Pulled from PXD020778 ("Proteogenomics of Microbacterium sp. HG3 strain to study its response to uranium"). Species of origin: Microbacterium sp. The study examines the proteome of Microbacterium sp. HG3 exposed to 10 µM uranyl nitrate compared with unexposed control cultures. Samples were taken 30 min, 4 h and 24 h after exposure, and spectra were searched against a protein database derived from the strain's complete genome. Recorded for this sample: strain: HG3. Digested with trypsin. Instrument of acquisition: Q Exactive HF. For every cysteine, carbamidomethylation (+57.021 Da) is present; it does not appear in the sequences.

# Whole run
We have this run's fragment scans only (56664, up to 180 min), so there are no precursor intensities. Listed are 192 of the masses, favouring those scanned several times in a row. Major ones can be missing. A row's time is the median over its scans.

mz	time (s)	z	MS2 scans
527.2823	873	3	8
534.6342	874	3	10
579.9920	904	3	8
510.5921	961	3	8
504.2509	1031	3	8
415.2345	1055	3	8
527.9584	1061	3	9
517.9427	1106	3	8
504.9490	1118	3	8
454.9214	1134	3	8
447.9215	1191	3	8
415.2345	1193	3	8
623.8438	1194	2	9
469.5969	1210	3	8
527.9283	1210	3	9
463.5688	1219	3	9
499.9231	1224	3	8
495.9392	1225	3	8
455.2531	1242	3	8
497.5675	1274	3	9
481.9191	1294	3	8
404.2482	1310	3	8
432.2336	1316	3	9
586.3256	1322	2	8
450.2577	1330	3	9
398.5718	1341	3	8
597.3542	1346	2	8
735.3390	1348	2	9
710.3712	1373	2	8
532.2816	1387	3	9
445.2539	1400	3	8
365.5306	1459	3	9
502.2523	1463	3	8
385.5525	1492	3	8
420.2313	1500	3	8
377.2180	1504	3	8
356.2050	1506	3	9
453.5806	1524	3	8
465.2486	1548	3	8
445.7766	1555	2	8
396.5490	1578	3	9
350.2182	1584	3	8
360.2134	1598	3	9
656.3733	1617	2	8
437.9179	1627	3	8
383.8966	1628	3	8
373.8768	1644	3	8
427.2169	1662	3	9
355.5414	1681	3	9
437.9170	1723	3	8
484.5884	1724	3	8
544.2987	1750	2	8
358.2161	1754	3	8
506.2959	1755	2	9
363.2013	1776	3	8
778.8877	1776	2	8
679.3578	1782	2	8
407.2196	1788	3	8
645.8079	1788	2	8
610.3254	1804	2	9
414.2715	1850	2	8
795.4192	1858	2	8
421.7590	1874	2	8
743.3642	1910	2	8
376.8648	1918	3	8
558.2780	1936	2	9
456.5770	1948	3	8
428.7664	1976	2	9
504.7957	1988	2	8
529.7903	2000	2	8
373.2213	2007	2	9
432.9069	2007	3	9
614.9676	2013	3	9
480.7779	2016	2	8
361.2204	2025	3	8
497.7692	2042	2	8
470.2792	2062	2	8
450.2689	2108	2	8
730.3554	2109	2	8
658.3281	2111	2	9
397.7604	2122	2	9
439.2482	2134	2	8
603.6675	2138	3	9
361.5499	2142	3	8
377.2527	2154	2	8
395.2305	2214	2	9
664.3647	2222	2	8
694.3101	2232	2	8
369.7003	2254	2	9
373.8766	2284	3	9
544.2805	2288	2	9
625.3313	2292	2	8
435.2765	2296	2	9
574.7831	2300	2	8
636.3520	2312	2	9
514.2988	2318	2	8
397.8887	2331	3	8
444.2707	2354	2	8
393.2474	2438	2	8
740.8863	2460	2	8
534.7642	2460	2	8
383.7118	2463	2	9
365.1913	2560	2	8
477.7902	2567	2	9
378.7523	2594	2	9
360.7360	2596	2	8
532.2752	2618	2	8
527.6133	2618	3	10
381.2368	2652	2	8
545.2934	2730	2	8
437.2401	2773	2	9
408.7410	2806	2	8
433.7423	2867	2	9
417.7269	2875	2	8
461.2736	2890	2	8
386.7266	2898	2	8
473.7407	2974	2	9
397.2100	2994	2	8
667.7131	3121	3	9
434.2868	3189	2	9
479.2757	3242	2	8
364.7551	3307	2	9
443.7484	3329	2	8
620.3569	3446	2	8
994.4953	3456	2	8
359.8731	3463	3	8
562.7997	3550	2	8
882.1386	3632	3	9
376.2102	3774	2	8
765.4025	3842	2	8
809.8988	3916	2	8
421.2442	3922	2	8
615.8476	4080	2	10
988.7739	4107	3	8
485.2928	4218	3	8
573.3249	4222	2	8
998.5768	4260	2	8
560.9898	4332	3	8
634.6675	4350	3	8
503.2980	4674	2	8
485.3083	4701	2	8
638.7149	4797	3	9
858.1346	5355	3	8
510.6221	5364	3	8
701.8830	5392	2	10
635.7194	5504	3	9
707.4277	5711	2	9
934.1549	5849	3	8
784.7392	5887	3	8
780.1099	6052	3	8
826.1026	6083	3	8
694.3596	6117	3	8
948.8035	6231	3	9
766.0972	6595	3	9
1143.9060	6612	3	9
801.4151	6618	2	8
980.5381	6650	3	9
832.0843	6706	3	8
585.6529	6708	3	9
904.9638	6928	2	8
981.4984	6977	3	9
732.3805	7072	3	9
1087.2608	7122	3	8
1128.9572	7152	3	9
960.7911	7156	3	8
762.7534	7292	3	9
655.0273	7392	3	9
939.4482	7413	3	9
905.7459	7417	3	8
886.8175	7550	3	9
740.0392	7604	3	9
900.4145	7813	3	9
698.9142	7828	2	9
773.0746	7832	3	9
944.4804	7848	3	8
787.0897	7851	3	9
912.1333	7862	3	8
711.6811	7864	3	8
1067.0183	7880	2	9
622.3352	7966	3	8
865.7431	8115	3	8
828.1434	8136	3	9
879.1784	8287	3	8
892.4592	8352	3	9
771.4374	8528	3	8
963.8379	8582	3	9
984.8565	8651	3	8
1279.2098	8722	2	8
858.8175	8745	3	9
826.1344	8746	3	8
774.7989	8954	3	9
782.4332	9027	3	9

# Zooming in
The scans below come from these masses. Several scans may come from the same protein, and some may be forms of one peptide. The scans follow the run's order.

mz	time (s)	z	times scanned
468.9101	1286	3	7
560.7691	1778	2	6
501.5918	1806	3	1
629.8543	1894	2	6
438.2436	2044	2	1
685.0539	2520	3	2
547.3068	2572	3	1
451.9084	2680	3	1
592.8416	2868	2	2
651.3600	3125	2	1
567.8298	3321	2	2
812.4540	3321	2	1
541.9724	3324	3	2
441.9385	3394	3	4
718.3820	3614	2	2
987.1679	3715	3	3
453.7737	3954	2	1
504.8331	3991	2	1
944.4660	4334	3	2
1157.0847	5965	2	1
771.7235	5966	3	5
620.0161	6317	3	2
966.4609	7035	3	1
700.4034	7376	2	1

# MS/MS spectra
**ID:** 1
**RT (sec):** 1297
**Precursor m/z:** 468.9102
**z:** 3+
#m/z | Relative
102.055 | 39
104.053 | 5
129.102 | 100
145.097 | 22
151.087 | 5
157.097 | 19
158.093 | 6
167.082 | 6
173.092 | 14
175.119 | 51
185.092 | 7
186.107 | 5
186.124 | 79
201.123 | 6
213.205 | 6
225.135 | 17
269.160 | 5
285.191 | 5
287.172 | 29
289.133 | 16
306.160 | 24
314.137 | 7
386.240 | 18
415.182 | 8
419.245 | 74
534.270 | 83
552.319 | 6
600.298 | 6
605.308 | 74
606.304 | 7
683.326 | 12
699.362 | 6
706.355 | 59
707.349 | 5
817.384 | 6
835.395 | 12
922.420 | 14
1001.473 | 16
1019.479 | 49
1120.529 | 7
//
ID: VGKTPSETADLMR (99%)
Protein: Succinate--CoA ligase [ADP-forming] subunit alpha (sucD, A0AAJ5VD31, Microbacterium maritypicum)
Fragment annotation: 175.119 (y1), 306.160 (y2), 419.245 (y3), 534.270 (y4), 605.308 (y5), 706.355 (y6), 835.395 (y7), 922.420 (y8), 1019.479 (y9), 1120.529 (y10), 157.097 (b2), 285.191 (b3), 386.240 (b4), 699.362 (b7), 158.093 (y1-NH3), 289.133 (y2-NH3), 817.384 (y7-H2O), 1001.473 (y9-H2O), 552.319 (b6-H2O), 129.102 (a2), 145.097 (TA-CO internal), 167.082 (PS-H2O internal), 173.092 (TA internal), 185.092 (PS internal), 186.124 (GK internal), 269.160 (GKT-H2O internal), 287.172 (GKT internal), 314.137 (PSE internal), 415.182 (TPSE internal), 102.055 (E immonium), 104.053 (M immonium)

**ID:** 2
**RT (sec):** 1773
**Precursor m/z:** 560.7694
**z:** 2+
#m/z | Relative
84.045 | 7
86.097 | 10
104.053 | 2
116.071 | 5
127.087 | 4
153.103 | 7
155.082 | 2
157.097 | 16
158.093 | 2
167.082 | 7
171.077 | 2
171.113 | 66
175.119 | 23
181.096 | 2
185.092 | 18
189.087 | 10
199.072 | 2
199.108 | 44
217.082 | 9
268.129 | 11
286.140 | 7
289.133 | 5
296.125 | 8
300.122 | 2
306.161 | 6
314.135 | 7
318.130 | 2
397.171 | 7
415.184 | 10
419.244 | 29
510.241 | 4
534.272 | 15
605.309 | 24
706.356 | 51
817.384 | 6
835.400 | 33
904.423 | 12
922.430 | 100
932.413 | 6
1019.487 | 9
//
Against scan 1, this peptide measures about 284.18 Da lighter. Shared peaks include scan 1's y2, y3, y4, y5, y6, y7, y8 and y9. Shifted by that mass: that scan's b7 to 415.184 (b4 here).
ID: TPSETADLMR (99%)
Protein: Succinate--CoA ligase [ADP-forming] subunit alpha (sucD, A0AAJ5VD31, Microbacterium maritypicum)
Fragment annotation: 175.119 (y1), 306.161 (y2), 419.244 (y3), 534.272 (y4), 605.309 (y5), 706.356 (y6), 835.400 (y7), 922.430 (y8), 1019.487 (y9), 510.241 (y9²⁺), 199.108 (b2), 286.140 (b3), 415.184 (b4), 158.093 (y1-NH3), 289.133 (y2-NH3), 817.384 (y7-H2O), 904.423 (y8-H2O), 181.096 (b2-H2O), 268.129 (b3-H2O), 397.171 (b4-H2O), 171.113 (a2), 157.097 (PS-CO internal), 167.082 (PS-H2O internal), 185.092 (PS internal), 189.087 (SE-CO internal), 199.072 (SE-H2O internal), 217.082 (SE internal), 296.125 (PSE-H2O internal), 314.135 (PSE internal), 318.130 (SET internal), 84.045 (E-H2O immonium), 86.097 (L/I immonium), 104.053 (M immonium)

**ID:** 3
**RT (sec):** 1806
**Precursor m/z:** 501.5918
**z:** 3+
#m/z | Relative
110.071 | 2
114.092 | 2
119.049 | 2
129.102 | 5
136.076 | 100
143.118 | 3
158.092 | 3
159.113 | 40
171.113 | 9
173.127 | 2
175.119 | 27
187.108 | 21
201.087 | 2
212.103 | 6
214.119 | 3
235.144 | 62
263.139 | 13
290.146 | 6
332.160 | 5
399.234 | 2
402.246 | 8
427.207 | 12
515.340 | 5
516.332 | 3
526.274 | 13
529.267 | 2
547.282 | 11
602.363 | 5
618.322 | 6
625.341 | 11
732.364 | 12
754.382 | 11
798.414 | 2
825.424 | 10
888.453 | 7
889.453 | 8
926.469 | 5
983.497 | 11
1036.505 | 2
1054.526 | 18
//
ID: YVSVAGTAEVVHDR (99%)
Protein: General stress protein (MLI01_13670, A0A4Y4B6Y3, Microbacterium maritypicum)
Fragment annotation: 175.119 (y1), 290.146 (y2), 427.207 (y3), 526.274 (y4), 625.341 (y5), 754.382 (y6), 825.424 (y7), 926.469 (y8), 983.497 (y9), 1054.526 (y10), 263.139 (b2), 158.092 (y1-NH3), 1036.505 (y10-H2O), 332.160 (b3-H2O), 235.144 (a2), 159.113 (VS-CO internal), 187.108 (VS internal), 201.087 (AE internal), 110.071 (H immonium), 136.076 (Y immonium)
Probable co-eluting peptide: IGVNAGSLDR [z=2] - 171.113 (b2), 547.282 (y5), 618.322 (y6), 732.364 (y7), 888.453 (y9)

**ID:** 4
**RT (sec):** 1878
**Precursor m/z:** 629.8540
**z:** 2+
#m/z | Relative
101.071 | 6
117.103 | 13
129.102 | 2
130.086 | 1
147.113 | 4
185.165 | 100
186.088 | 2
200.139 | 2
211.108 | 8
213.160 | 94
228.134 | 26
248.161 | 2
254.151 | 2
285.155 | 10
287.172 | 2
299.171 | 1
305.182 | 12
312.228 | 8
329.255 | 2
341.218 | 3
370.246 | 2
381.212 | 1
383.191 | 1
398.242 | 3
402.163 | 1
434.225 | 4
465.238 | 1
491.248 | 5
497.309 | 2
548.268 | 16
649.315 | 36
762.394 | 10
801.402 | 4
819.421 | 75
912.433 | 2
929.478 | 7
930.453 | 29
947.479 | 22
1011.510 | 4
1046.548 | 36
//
ID: VIVQGITGGEGTK (99%)
Protein: Succinate--CoA ligase [ADP-forming] subunit alpha (sucD, A0AAJ5VD31, Microbacterium maritypicum)
Fragment annotation: 147.113 (y1), 248.161 (y2), 305.182 (y3), 434.225 (y4), 491.248 (y5), 548.268 (y6), 649.315 (y7), 762.394 (y8), 819.421 (y9), 947.479 (y10), 1046.548 (y11), 213.160 (b2), 312.228 (b3), 497.309 (b5), 129.102 (y1-H2O), 130.086 (y1-NH3), 287.172 (y3-H2O), 929.478 (y10-H2O), 930.453 (y10-NH3), 465.238 (y10-H2O²⁺), 185.165 (a2), 186.088 (QG internal), 200.139 (VQ-CO internal), 228.134 (VQ internal), 285.155 (VQG internal), 299.171 (QGI internal), 341.218 (IVQ internal), 398.242 (IVQG internal), 101.071 (Q immonium)

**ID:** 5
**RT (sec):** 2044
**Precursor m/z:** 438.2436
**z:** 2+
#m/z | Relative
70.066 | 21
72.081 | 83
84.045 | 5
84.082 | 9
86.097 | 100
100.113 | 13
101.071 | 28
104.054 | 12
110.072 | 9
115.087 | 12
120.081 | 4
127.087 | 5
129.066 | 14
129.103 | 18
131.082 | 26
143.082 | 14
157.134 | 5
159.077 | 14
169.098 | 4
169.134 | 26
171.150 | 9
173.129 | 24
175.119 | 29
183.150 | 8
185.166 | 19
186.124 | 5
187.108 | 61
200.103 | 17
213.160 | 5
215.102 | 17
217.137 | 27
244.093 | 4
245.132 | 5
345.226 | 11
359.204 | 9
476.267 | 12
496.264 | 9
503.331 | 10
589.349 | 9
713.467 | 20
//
ID: SAQIMGLR (99%)
Protein: RimK family alpha-L-glutamate ligase (NMQ05_08345, A0ACD4BB04, Microbacterium maritypicum)
Fragment annotation: 175.119 (y1), 345.226 (y3), 476.267 (y4), 589.349 (y5), 359.204 (y6²⁺), 159.077 (b2), 131.082 (a2), 84.045 (Q-NH3 immonium), 86.097 (L/I immonium), 101.071 (Q immonium), 104.054 (M immonium)

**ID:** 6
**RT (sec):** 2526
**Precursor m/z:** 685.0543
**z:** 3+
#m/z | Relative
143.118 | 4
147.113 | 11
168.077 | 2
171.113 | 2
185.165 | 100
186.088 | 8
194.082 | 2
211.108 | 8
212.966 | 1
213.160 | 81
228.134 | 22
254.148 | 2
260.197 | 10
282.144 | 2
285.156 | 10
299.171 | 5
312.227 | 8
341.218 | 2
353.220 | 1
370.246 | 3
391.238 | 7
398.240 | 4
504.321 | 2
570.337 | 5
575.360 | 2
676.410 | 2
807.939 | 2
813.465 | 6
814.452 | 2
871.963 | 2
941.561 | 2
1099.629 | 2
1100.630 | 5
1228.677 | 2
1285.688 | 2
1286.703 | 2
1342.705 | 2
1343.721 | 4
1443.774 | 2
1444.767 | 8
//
Compared with scan 4, the neutral mass is about 794.45 Da heavier. Recurring here: scan 4's b2, b3 and y1. Shifted by that mass: that scan's y3 to 1099.629 (y10 here), y4 to 1228.677 (y11 here), y5 to 1285.688 (y12 here), y6 to 1342.705 (y13 here), y7 to 1443.774 (y14 here).
ID: VIVQGITGGEGTKHTALMLK (99%)
Protein: Succinate--CoA ligase [ADP-forming] subunit alpha (sucD, A0AAJ5VD31, Microbacterium maritypicum)
Fragment annotation: 147.113 (y1), 260.197 (y2), 391.238 (y3), 504.321 (y4), 575.360 (y5), 676.410 (y6), 813.465 (y7), 941.561 (y8), 1099.629 (y10), 1228.677 (y11), 1285.688 (y12), 1342.705 (y13), 1443.774 (y14), 213.160 (b2), 312.227 (b3), 185.165 (a2), 143.118 (GI-CO internal), 171.113 (GI internal), 186.088 (QG internal), 228.134 (VQ internal), 285.156 (VQG internal), 299.171 (QGI internal), 341.218 (IVQ internal), 398.240 (IVQG internal)

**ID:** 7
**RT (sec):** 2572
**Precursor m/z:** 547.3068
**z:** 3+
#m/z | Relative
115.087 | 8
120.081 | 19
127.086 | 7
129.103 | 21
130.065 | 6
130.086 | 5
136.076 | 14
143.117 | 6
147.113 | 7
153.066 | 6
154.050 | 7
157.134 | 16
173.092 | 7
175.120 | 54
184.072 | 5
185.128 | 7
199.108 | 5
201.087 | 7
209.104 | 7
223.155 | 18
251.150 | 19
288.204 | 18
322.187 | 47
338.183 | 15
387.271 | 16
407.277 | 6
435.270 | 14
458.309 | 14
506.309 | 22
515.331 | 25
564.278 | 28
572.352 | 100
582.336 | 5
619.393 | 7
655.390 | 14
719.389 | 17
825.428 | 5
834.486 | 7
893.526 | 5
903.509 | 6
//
ID: IAHIALTGGSM[Oxidation]GGAVLR (45%); else LAHIALTGGSM[Oxidation]GGAVLR (45%)
Protein: 6-phosphogluconolactonase (pgl, A0AAD3X5S5, Microbacterium maritypicum)
Fragment annotation (first sequence): 175.120 (y1), 288.204 (y2), 387.271 (y3), 458.309 (y4), 515.331 (y5), 572.352 (y6), 719.389 (y7), 185.128 (b2), 322.187 (b3), 435.270 (b4), 506.309 (b5), 619.393 (b6), 834.486 (b9), 655.390 (y7-CH4SO), 903.509 (b10-H2O), 157.134 (a2), 407.277 (a4), 209.104 (AH internal), 223.155 (HI-CO internal), 251.150 (HI internal)

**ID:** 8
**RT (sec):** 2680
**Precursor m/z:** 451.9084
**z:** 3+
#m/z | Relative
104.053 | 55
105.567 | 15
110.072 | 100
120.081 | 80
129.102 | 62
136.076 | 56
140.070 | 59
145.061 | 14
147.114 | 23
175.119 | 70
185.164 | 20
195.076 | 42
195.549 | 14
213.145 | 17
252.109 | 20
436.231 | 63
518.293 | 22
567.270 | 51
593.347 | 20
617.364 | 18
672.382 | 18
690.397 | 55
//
ID: HNIAMPPTAFVR (99%)
Protein: RimK family alpha-L-glutamate ligase (NMQ05_08345, A0ACD4BB04, Microbacterium maritypicum)
Fragment annotation: 175.119 (y1), 593.347 (y5), 690.397 (y6), 252.109 (b2), 436.231 (b4), 567.270 (b5), 672.382 (y6-H2O), 104.053 (M immonium), 110.072 (H immonium), 120.081 (F immonium)

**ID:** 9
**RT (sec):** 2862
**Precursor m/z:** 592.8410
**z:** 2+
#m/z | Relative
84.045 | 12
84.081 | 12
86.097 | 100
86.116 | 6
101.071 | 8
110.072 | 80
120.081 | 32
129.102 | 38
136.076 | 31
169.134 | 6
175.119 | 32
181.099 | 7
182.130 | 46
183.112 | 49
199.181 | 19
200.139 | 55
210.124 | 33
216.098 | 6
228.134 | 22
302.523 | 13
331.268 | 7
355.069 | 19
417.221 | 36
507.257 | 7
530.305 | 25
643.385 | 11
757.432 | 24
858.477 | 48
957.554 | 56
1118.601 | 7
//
ID: QVVTNLLGNAR (99%)
Protein: histidine kinase (PWF71_12680, A0AAJ5SH33, Microbacterium maritypicum)
Fragment annotation: 175.119 (y1), 417.221 (y4), 530.305 (y5), 643.385 (y6), 757.432 (y7), 858.477 (y8), 957.554 (y9), 228.134 (b2), 210.124 (b2-H2O), 101.071 (a1), 200.139 (a2), 216.098 (TN internal), 84.045 (Q-NH3 immonium), 86.097 (L/I immonium)

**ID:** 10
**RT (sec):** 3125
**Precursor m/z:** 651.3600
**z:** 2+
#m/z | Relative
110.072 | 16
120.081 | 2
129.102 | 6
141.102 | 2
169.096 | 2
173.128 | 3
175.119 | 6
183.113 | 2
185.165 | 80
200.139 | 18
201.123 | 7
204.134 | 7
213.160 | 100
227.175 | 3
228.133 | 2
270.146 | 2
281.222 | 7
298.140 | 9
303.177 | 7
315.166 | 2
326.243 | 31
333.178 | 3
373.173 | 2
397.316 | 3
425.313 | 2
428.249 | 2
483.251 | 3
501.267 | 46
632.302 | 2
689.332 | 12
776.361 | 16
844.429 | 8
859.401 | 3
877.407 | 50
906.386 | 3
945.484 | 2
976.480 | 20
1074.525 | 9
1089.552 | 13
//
ID: VLLVTSGMPAEGK (99%)
Fragment annotation: 204.134 (y2), 333.178 (y3), 501.267 (y5), 632.302 (y6), 689.332 (y7), 776.361 (y8), 877.407 (y9), 976.480 (y10), 1089.552 (y11), 213.160 (b2), 326.243 (b3), 425.313 (b4), 129.102 (y1-H2O), 315.166 (y3-H2O), 483.251 (y5-H2O), 859.401 (y9-H2O), 185.165 (a2), 397.316 (a4), 141.102 (PA-CO internal), 169.096 (PA internal), 173.128 (VT-CO internal), 183.113 (VT-H2O internal), 201.123 (VT internal), 227.175 (LL internal), 298.140 (PAE internal)

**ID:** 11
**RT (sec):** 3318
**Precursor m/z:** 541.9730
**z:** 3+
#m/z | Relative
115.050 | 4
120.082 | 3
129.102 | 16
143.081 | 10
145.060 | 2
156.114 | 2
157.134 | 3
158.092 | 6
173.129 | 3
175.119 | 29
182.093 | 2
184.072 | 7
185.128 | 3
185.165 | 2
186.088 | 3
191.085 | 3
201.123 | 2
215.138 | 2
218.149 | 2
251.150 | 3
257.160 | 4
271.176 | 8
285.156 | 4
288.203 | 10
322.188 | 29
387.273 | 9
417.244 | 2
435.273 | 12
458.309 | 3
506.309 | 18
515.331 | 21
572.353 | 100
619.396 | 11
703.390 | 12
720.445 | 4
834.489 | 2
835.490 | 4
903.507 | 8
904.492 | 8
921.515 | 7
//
ID: IAHIALTGGSMGGAVLR (50%); else LAHIALTGGSMGGAVLR (50%)
Protein: 6-phosphogluconolactonase (pgl, A0AAD3X5S5, Microbacterium maritypicum)
Fragment annotation (first sequence): 175.119 (y1), 288.203 (y2), 387.273 (y3), 458.309 (y4), 515.331 (y5), 572.353 (y6), 703.390 (y7), 185.128 (b2), 322.188 (b3), 435.273 (b4), 506.309 (b5), 619.396 (b6), 720.445 (b7), 834.489 (b9), 921.515 (b10), 158.092 (y1-NH3), 271.176 (y2-NH3), 903.507 (b10-H2O), 157.134 (a2), 115.050 (GG internal), 145.060 (GS internal), 186.088 (GGA internal), 215.138 (LT internal), 251.150 (HI internal), 285.156 (GGAV internal)

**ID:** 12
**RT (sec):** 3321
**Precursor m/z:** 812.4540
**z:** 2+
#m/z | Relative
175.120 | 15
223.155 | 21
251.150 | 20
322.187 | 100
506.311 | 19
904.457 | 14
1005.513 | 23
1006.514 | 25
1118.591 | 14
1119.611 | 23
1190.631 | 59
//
ID: IAHIALTGGSMGGAVLR (45%); else LAHIALTGGSMGGAVLR (45%)
Protein: 6-phosphogluconolactonase (pgl, A0AAD3X5S5, Microbacterium maritypicum)
Fragment annotation (first sequence): 175.120 (y1), 904.457 (y10), 1005.513 (y11), 1118.591 (y12), 322.187 (b3), 506.311 (b5), 223.155 (HI-CO internal), 251.150 (HI internal), 1006.514 (y11 13C)

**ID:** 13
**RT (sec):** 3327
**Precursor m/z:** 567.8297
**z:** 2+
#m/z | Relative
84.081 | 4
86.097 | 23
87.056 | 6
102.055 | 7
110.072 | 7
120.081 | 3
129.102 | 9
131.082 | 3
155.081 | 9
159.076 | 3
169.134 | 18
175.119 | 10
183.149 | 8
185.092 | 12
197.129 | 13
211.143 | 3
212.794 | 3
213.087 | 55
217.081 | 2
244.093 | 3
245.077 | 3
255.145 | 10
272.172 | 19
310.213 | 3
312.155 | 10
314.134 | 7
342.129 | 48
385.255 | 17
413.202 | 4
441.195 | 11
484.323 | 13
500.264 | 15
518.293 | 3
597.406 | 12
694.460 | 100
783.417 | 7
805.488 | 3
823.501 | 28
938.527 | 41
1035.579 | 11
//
ID: VPDEPIVLPR (99%)
Fragment annotation: 175.119 (y1), 272.172 (y2), 385.255 (y3), 484.323 (y4), 597.406 (y5), 694.460 (y6), 823.501 (y7), 938.527 (y8), 1035.579 (y9), 518.293 (y9²⁺), 197.129 (b2), 312.155 (b3), 441.195 (b4), 255.145 (y2-NH3), 805.488 (y7-H2O), 169.134 (a2), 413.202 (a4), 183.149 (PI-CO internal), 185.092 (PD-CO internal), 211.143 (PI internal), 213.087 (PD internal), 217.081 (DE-CO internal), 245.077 (DE internal), 310.213 (PIV internal), 342.129 (PDE internal), 86.097 (L/I immonium), 102.055 (E immonium)

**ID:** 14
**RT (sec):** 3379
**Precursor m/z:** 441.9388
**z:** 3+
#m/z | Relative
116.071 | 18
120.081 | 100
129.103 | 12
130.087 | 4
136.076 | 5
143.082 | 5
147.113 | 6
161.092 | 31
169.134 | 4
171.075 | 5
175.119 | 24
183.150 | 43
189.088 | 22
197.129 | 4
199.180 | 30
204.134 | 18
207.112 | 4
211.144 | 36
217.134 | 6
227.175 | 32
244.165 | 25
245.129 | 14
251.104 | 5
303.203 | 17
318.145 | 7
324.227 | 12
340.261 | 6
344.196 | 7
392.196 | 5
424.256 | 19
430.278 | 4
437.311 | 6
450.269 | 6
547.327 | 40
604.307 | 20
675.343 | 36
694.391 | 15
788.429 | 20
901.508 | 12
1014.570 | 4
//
ID: VPLLLIAGEKDR (99%)
Fragment annotation: 175.119 (y1), 604.307 (y5), 675.343 (y6), 788.429 (y7), 901.508 (y8), 197.129 (b2), 169.134 (a2)
Probable co-eluting peptide: TSFPFVGK [z=2] - 147.113 (y1), 189.088 (b2), 204.134 (y2), 303.203 (y3), 450.269 (y4), 547.327 (y5), 694.391 (y6)

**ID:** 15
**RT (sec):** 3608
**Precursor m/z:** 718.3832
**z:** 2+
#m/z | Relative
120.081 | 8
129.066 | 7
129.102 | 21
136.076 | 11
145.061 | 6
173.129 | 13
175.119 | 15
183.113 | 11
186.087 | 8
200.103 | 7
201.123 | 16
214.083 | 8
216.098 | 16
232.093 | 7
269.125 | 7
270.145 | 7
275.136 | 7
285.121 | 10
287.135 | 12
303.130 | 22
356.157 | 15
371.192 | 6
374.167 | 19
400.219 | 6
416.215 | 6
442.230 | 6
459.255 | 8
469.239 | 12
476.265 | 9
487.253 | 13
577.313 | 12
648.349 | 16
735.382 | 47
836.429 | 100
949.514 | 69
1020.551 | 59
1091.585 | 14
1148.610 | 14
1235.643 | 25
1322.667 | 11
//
ID: ISSGAALTSATGMLR (99%)
Protein: 30S ribosome-binding factor RbfA (rbfA, A0ACD4B1Y6, Microbacterium maritypicum)
Fragment annotation: 175.119 (y1), 476.265 (y4), 577.313 (y5), 648.349 (y6), 735.382 (y7), 836.429 (y8), 949.514 (y9), 1020.551 (y10), 1091.585 (y11), 1148.610 (y12), 1235.643 (y13), 1322.667 (y14), 201.123 (b2), 416.215 (b5), 487.253 (b6), 183.113 (b2-H2O), 270.145 (b3-H2O), 469.239 (b6-H2O), 173.129 (a2), 459.255 (a6), 129.066 (GA internal), 145.061 (SG internal), 200.103 (GAA internal), 214.083 (SSG-H2O internal), 216.098 (SGA internal), 232.093 (SSG internal), 287.135 (SGAA internal), 303.130 (SSGA internal)

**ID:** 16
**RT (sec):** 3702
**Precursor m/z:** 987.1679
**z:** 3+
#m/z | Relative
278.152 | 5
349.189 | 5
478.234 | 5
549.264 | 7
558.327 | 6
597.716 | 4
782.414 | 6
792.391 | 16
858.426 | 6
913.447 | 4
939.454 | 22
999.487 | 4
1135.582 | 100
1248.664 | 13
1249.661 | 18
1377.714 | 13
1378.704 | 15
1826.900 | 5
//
ID: KAGTTVSHTDKDGNAVELPVFGSVAEAMK (90%)
Protein: Succinate--CoA ligase [ADP-forming] subunit alpha (sucD, A0AAJ5VD31, Microbacterium maritypicum)
Fragment annotation: 278.152 (y2), 349.189 (y3), 478.234 (y4), 549.264 (y5), 792.391 (y8), 939.454 (y9), 1135.582 (y11), 1248.664 (y12), 1377.714 (y13), 558.327 (b6), 782.414 (b8), 1249.661 (y12 13C)

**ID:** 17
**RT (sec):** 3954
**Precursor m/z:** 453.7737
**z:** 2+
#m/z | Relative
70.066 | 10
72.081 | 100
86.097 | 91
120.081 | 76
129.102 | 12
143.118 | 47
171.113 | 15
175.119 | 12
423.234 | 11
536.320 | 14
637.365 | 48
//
ID: GLVTLTFR (99%)
Protein: histidine kinase (PWF71_12680, A0AAJ5SH33, Microbacterium maritypicum)
Fragment annotation: 175.119 (y1), 423.234 (y3), 536.320 (y4), 637.365 (y5), 171.113 (b2), 143.118 (a2), 72.081 (V immonium), 86.097 (L/I immonium), 120.081 (F immonium)

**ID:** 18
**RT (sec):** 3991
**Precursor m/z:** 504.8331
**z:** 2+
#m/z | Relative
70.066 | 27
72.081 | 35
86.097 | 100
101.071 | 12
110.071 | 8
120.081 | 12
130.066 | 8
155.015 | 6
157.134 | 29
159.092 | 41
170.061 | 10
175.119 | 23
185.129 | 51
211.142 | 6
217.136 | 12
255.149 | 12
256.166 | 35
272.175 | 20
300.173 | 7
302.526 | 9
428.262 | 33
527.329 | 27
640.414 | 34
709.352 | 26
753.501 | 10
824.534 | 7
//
ID: LAALLVPGVR (99%)
Protein: AAA+ ATPase domain-containing protein (MLI01_07030, A0A4Y4B256, Microbacterium maritypicum)
Fragment annotation: 175.119 (y1), 428.262 (y4), 527.329 (y5), 640.414 (y6), 753.501 (y7), 824.534 (y8), 185.129 (b2), 256.166 (b3), 157.134 (a2), 70.066 (P immonium), 72.081 (V immonium), 86.097 (L/I immonium)

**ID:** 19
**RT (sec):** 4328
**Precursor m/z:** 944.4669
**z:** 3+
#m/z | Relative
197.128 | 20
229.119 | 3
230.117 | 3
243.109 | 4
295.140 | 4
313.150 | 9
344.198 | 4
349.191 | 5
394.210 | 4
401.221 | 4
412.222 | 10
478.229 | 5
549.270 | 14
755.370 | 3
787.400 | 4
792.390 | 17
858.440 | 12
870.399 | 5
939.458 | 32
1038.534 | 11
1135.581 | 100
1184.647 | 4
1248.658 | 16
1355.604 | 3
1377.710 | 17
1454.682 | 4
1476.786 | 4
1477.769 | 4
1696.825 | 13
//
Compared with scan 16, the neutral mass is about 128.10 Da lighter. The peaks in common include scan 16's y3, y4, y5, y8, y9, y11, y12 and y13.
ID: AGTTVSHTDKDGNAVELPVFGSVAEAMK (90%)
Protein: Succinate--CoA ligase [ADP-forming] subunit alpha (sucD, A0AAJ5VD31, Microbacterium maritypicum)
Fragment annotation: 349.191 (y3), 478.229 (y4), 549.270 (y5), 792.390 (y8), 939.458 (y9), 1038.534 (y10), 1135.581 (y11), 1248.658 (y12), 1377.710 (y13), 1476.786 (y14), 230.117 (b3), 755.370 (b8), 870.399 (b9), 1355.604 (b14), 1454.682 (b15), 1696.825 (b17), 313.150 (b4-H2O), 412.222 (b5-H2O), 197.128 (PV internal), 229.119 (VE internal), 243.109 (GNA internal), 344.198 (PVF internal), 401.221 (PVFG internal)

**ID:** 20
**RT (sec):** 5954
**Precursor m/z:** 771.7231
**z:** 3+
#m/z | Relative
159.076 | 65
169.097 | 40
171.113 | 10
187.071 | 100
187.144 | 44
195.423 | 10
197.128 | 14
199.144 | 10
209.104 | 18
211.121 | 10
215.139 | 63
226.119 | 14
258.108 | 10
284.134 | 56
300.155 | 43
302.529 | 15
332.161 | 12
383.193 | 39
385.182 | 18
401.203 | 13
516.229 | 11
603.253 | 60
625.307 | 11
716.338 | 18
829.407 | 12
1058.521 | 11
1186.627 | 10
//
ID: GELTLEQLDEKLDLLSMTHAG (90%)
Fragment annotation: 284.134 (y3), 385.182 (y4), 516.229 (y5), 603.253 (y6), 716.338 (y7), 187.071 (b2), 300.155 (b3), 401.203 (b4), 383.193 (b4-H2O), 159.076 (a2), 187.144 (LT-CO internal), 197.128 (LT-H2O internal), 209.104 (HA internal), 215.139 (LT internal), 258.108 (EQ internal), 332.161 (LSM internal)

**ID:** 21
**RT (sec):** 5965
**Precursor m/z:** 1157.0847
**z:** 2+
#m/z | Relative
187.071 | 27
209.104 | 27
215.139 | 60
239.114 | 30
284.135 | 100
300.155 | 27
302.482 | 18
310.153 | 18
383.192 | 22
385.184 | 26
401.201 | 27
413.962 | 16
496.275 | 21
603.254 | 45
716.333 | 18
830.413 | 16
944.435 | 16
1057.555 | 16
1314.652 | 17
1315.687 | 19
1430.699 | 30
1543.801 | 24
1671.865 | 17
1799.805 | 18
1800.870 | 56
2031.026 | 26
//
Same neutral mass as scan 20, in a different charge state and at about the same time. Shared peaks include scan 20's b2, b3, b4, y3, y4, y6 and y7.
ID: GELTLEQLDEKLDLLSMTHAG (99%)
Fragment annotation: 284.135 (y3), 385.184 (y4), 603.254 (y6), 716.333 (y7), 944.435 (y9), 1314.652 (y12), 187.071 (b2), 300.155 (b3), 401.201 (b4), 383.192 (b4-H2O), 496.275 (b5-H2O), 209.104 (HA internal), 215.139 (LT internal), 239.114 (TH internal), 310.153 (THA internal)

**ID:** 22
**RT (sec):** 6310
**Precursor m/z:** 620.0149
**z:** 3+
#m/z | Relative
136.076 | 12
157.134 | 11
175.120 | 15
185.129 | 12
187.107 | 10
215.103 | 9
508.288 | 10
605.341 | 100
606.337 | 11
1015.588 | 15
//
ID: LAELSDITPSLLPGYLR (90%)
Fragment annotation: 175.120 (y1), 508.288 (y4), 605.341 (y5), 1015.588 (y9), 185.129 (b2), 157.134 (a2), 136.076 (Y immonium)

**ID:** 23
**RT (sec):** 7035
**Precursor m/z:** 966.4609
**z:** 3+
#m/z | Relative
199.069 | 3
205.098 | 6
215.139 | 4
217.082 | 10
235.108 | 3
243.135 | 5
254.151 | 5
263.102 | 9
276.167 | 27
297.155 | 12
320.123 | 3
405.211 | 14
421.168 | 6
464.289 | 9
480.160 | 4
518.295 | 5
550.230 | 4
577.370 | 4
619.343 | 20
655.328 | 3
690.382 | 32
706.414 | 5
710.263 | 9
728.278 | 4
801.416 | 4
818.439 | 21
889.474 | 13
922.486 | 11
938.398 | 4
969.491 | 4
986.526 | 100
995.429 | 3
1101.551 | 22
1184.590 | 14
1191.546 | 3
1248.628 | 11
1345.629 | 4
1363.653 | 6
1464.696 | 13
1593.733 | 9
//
ID: GFDTFCPLGPVIETDFDPAQATIETR (99%)
Fragment annotation: 276.167 (y2), 405.211 (y3), 518.295 (y4), 619.343 (y5), 690.382 (y6), 818.439 (y7), 889.474 (y8), 986.526 (y9), 1101.551 (y10), 1248.628 (y11), 1363.653 (y12), 1464.696 (y13), 1593.733 (y14), 205.098 (b2), 320.123 (b3), 421.168 (b4), 728.278 (b6), 938.398 (b8), 995.429 (b9), 1191.546 (b11), 801.416 (y7-NH3), 969.491 (y9-NH3), 1345.629 (y12-H2O), 550.230 (b5-H2O), 710.263 (b6-H2O), 215.139 (TI internal), 217.082 (DT internal), 235.108 (FD-CO internal), 243.135 (IE internal), 254.151 (GPV internal), 263.102 (FD internal), 297.155 (PAQ internal), 464.289 (PLGPV internal), 577.370 (PLGPVI internal), 655.328 (PVIETD internal)

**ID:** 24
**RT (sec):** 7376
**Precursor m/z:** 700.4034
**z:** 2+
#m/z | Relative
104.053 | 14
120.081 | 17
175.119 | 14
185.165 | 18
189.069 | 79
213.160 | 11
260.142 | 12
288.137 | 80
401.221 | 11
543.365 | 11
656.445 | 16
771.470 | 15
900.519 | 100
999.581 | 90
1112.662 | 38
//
ID: MGVLVEDLLALAR (99%)
Protein: histidine kinase (PWF71_12680, A0AAJ5SH33, Microbacterium maritypicum)
Fragment annotation: 175.119 (y1), 543.365 (y5), 656.445 (y6), 771.470 (y7), 900.519 (y8), 999.581 (y9), 1112.662 (y10), 189.069 (b2), 288.137 (b3), 401.221 (b4), 260.142 (a3), 185.165 (VL-CO internal), 213.160 (VL internal), 104.053 (M immonium)

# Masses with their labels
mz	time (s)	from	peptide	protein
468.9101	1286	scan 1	VGKTPSETADLMR	sucD
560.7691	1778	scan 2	TPSETADLMR	sucD
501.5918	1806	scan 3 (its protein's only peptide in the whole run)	YVSVAGTAEVVHDR	General stress protein (A0A4Y4B6Y3) (rests on one peptide)
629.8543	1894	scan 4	VIVQGITGGEGTK	sucD
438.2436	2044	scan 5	SAQIMGLR	RimK family alpha-L-glutamate ligase (A0ACD4BB04)
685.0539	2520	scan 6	VIVQGITGGEGTKHTALMLK	sucD
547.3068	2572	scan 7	IAHIALTGGSM[Oxidation]GGAVLR (I or L uncertain)	pgl
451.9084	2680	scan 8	HNIAMPPTAFVR	RimK family alpha-L-glutamate ligase (A0ACD4BB04)
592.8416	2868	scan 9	QVVTNLLGNAR	histidine kinase (A0AAJ5SH33)
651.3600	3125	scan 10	VLLVTSGMPAEGK	-
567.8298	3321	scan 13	VPDEPIVLPR	-
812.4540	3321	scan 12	IAHIALTGGSMGGAVLR (I or L uncertain)	pgl
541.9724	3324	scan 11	IAHIALTGGSMGGAVLR (I or L uncertain)	pgl
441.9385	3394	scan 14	VPLLLIAGEKDR	-
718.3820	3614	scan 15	ISSGAALTSATGMLR	rbfA
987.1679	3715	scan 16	KAGTTVSHTDKDGNAVELPVFGSVAEAMK	sucD
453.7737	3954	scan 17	GLVTLTFR	histidine kinase (A0AAJ5SH33)
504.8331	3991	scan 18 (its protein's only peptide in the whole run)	LAALLVPGVR	AAA+ ATPase domain-containing protein (A0A4Y4B256) (rests on one peptide)
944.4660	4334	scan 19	AGTTVSHTDKDGNAVELPVFGSVAEAMK	sucD
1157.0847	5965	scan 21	GELTLEQLDEKLDLLSMTHAG	-
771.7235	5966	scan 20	GELTLEQLDEKLDLLSMTHAG	-
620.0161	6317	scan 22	LAELSDITPSLLPGYLR	-
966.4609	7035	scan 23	GFDTFCPLGPVIETDFDPAQATIETR	-
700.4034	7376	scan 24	MGVLVEDLLALAR	histidine kinase (A0AAJ5SH33)

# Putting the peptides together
- Scans 1, 2, 4, 6, 16 and 19: 6 peptides of Succinate--CoA ligase [ADP-forming] subunit alpha (sucD, A0AAJ5VD31, Microbacterium maritypicum). These scans cover residues 11-30, 43-71 and 282-294 of its 300 residues.
- Scans 5 and 8: 2 peptides of RimK family alpha-L-glutamate ligase (NMQ05_08345, A0ACD4BB04, Microbacterium maritypicum). These scans cover residues 110-121 and 236-243 of its 395 residues.
- Scans 9, 17 and 24: 3 peptides of histidine kinase (PWF71_12680, A0AAJ5SH33, Microbacterium maritypicum). These scans cover residues 197-204, 312-324 and 436-446 of its 564 residues.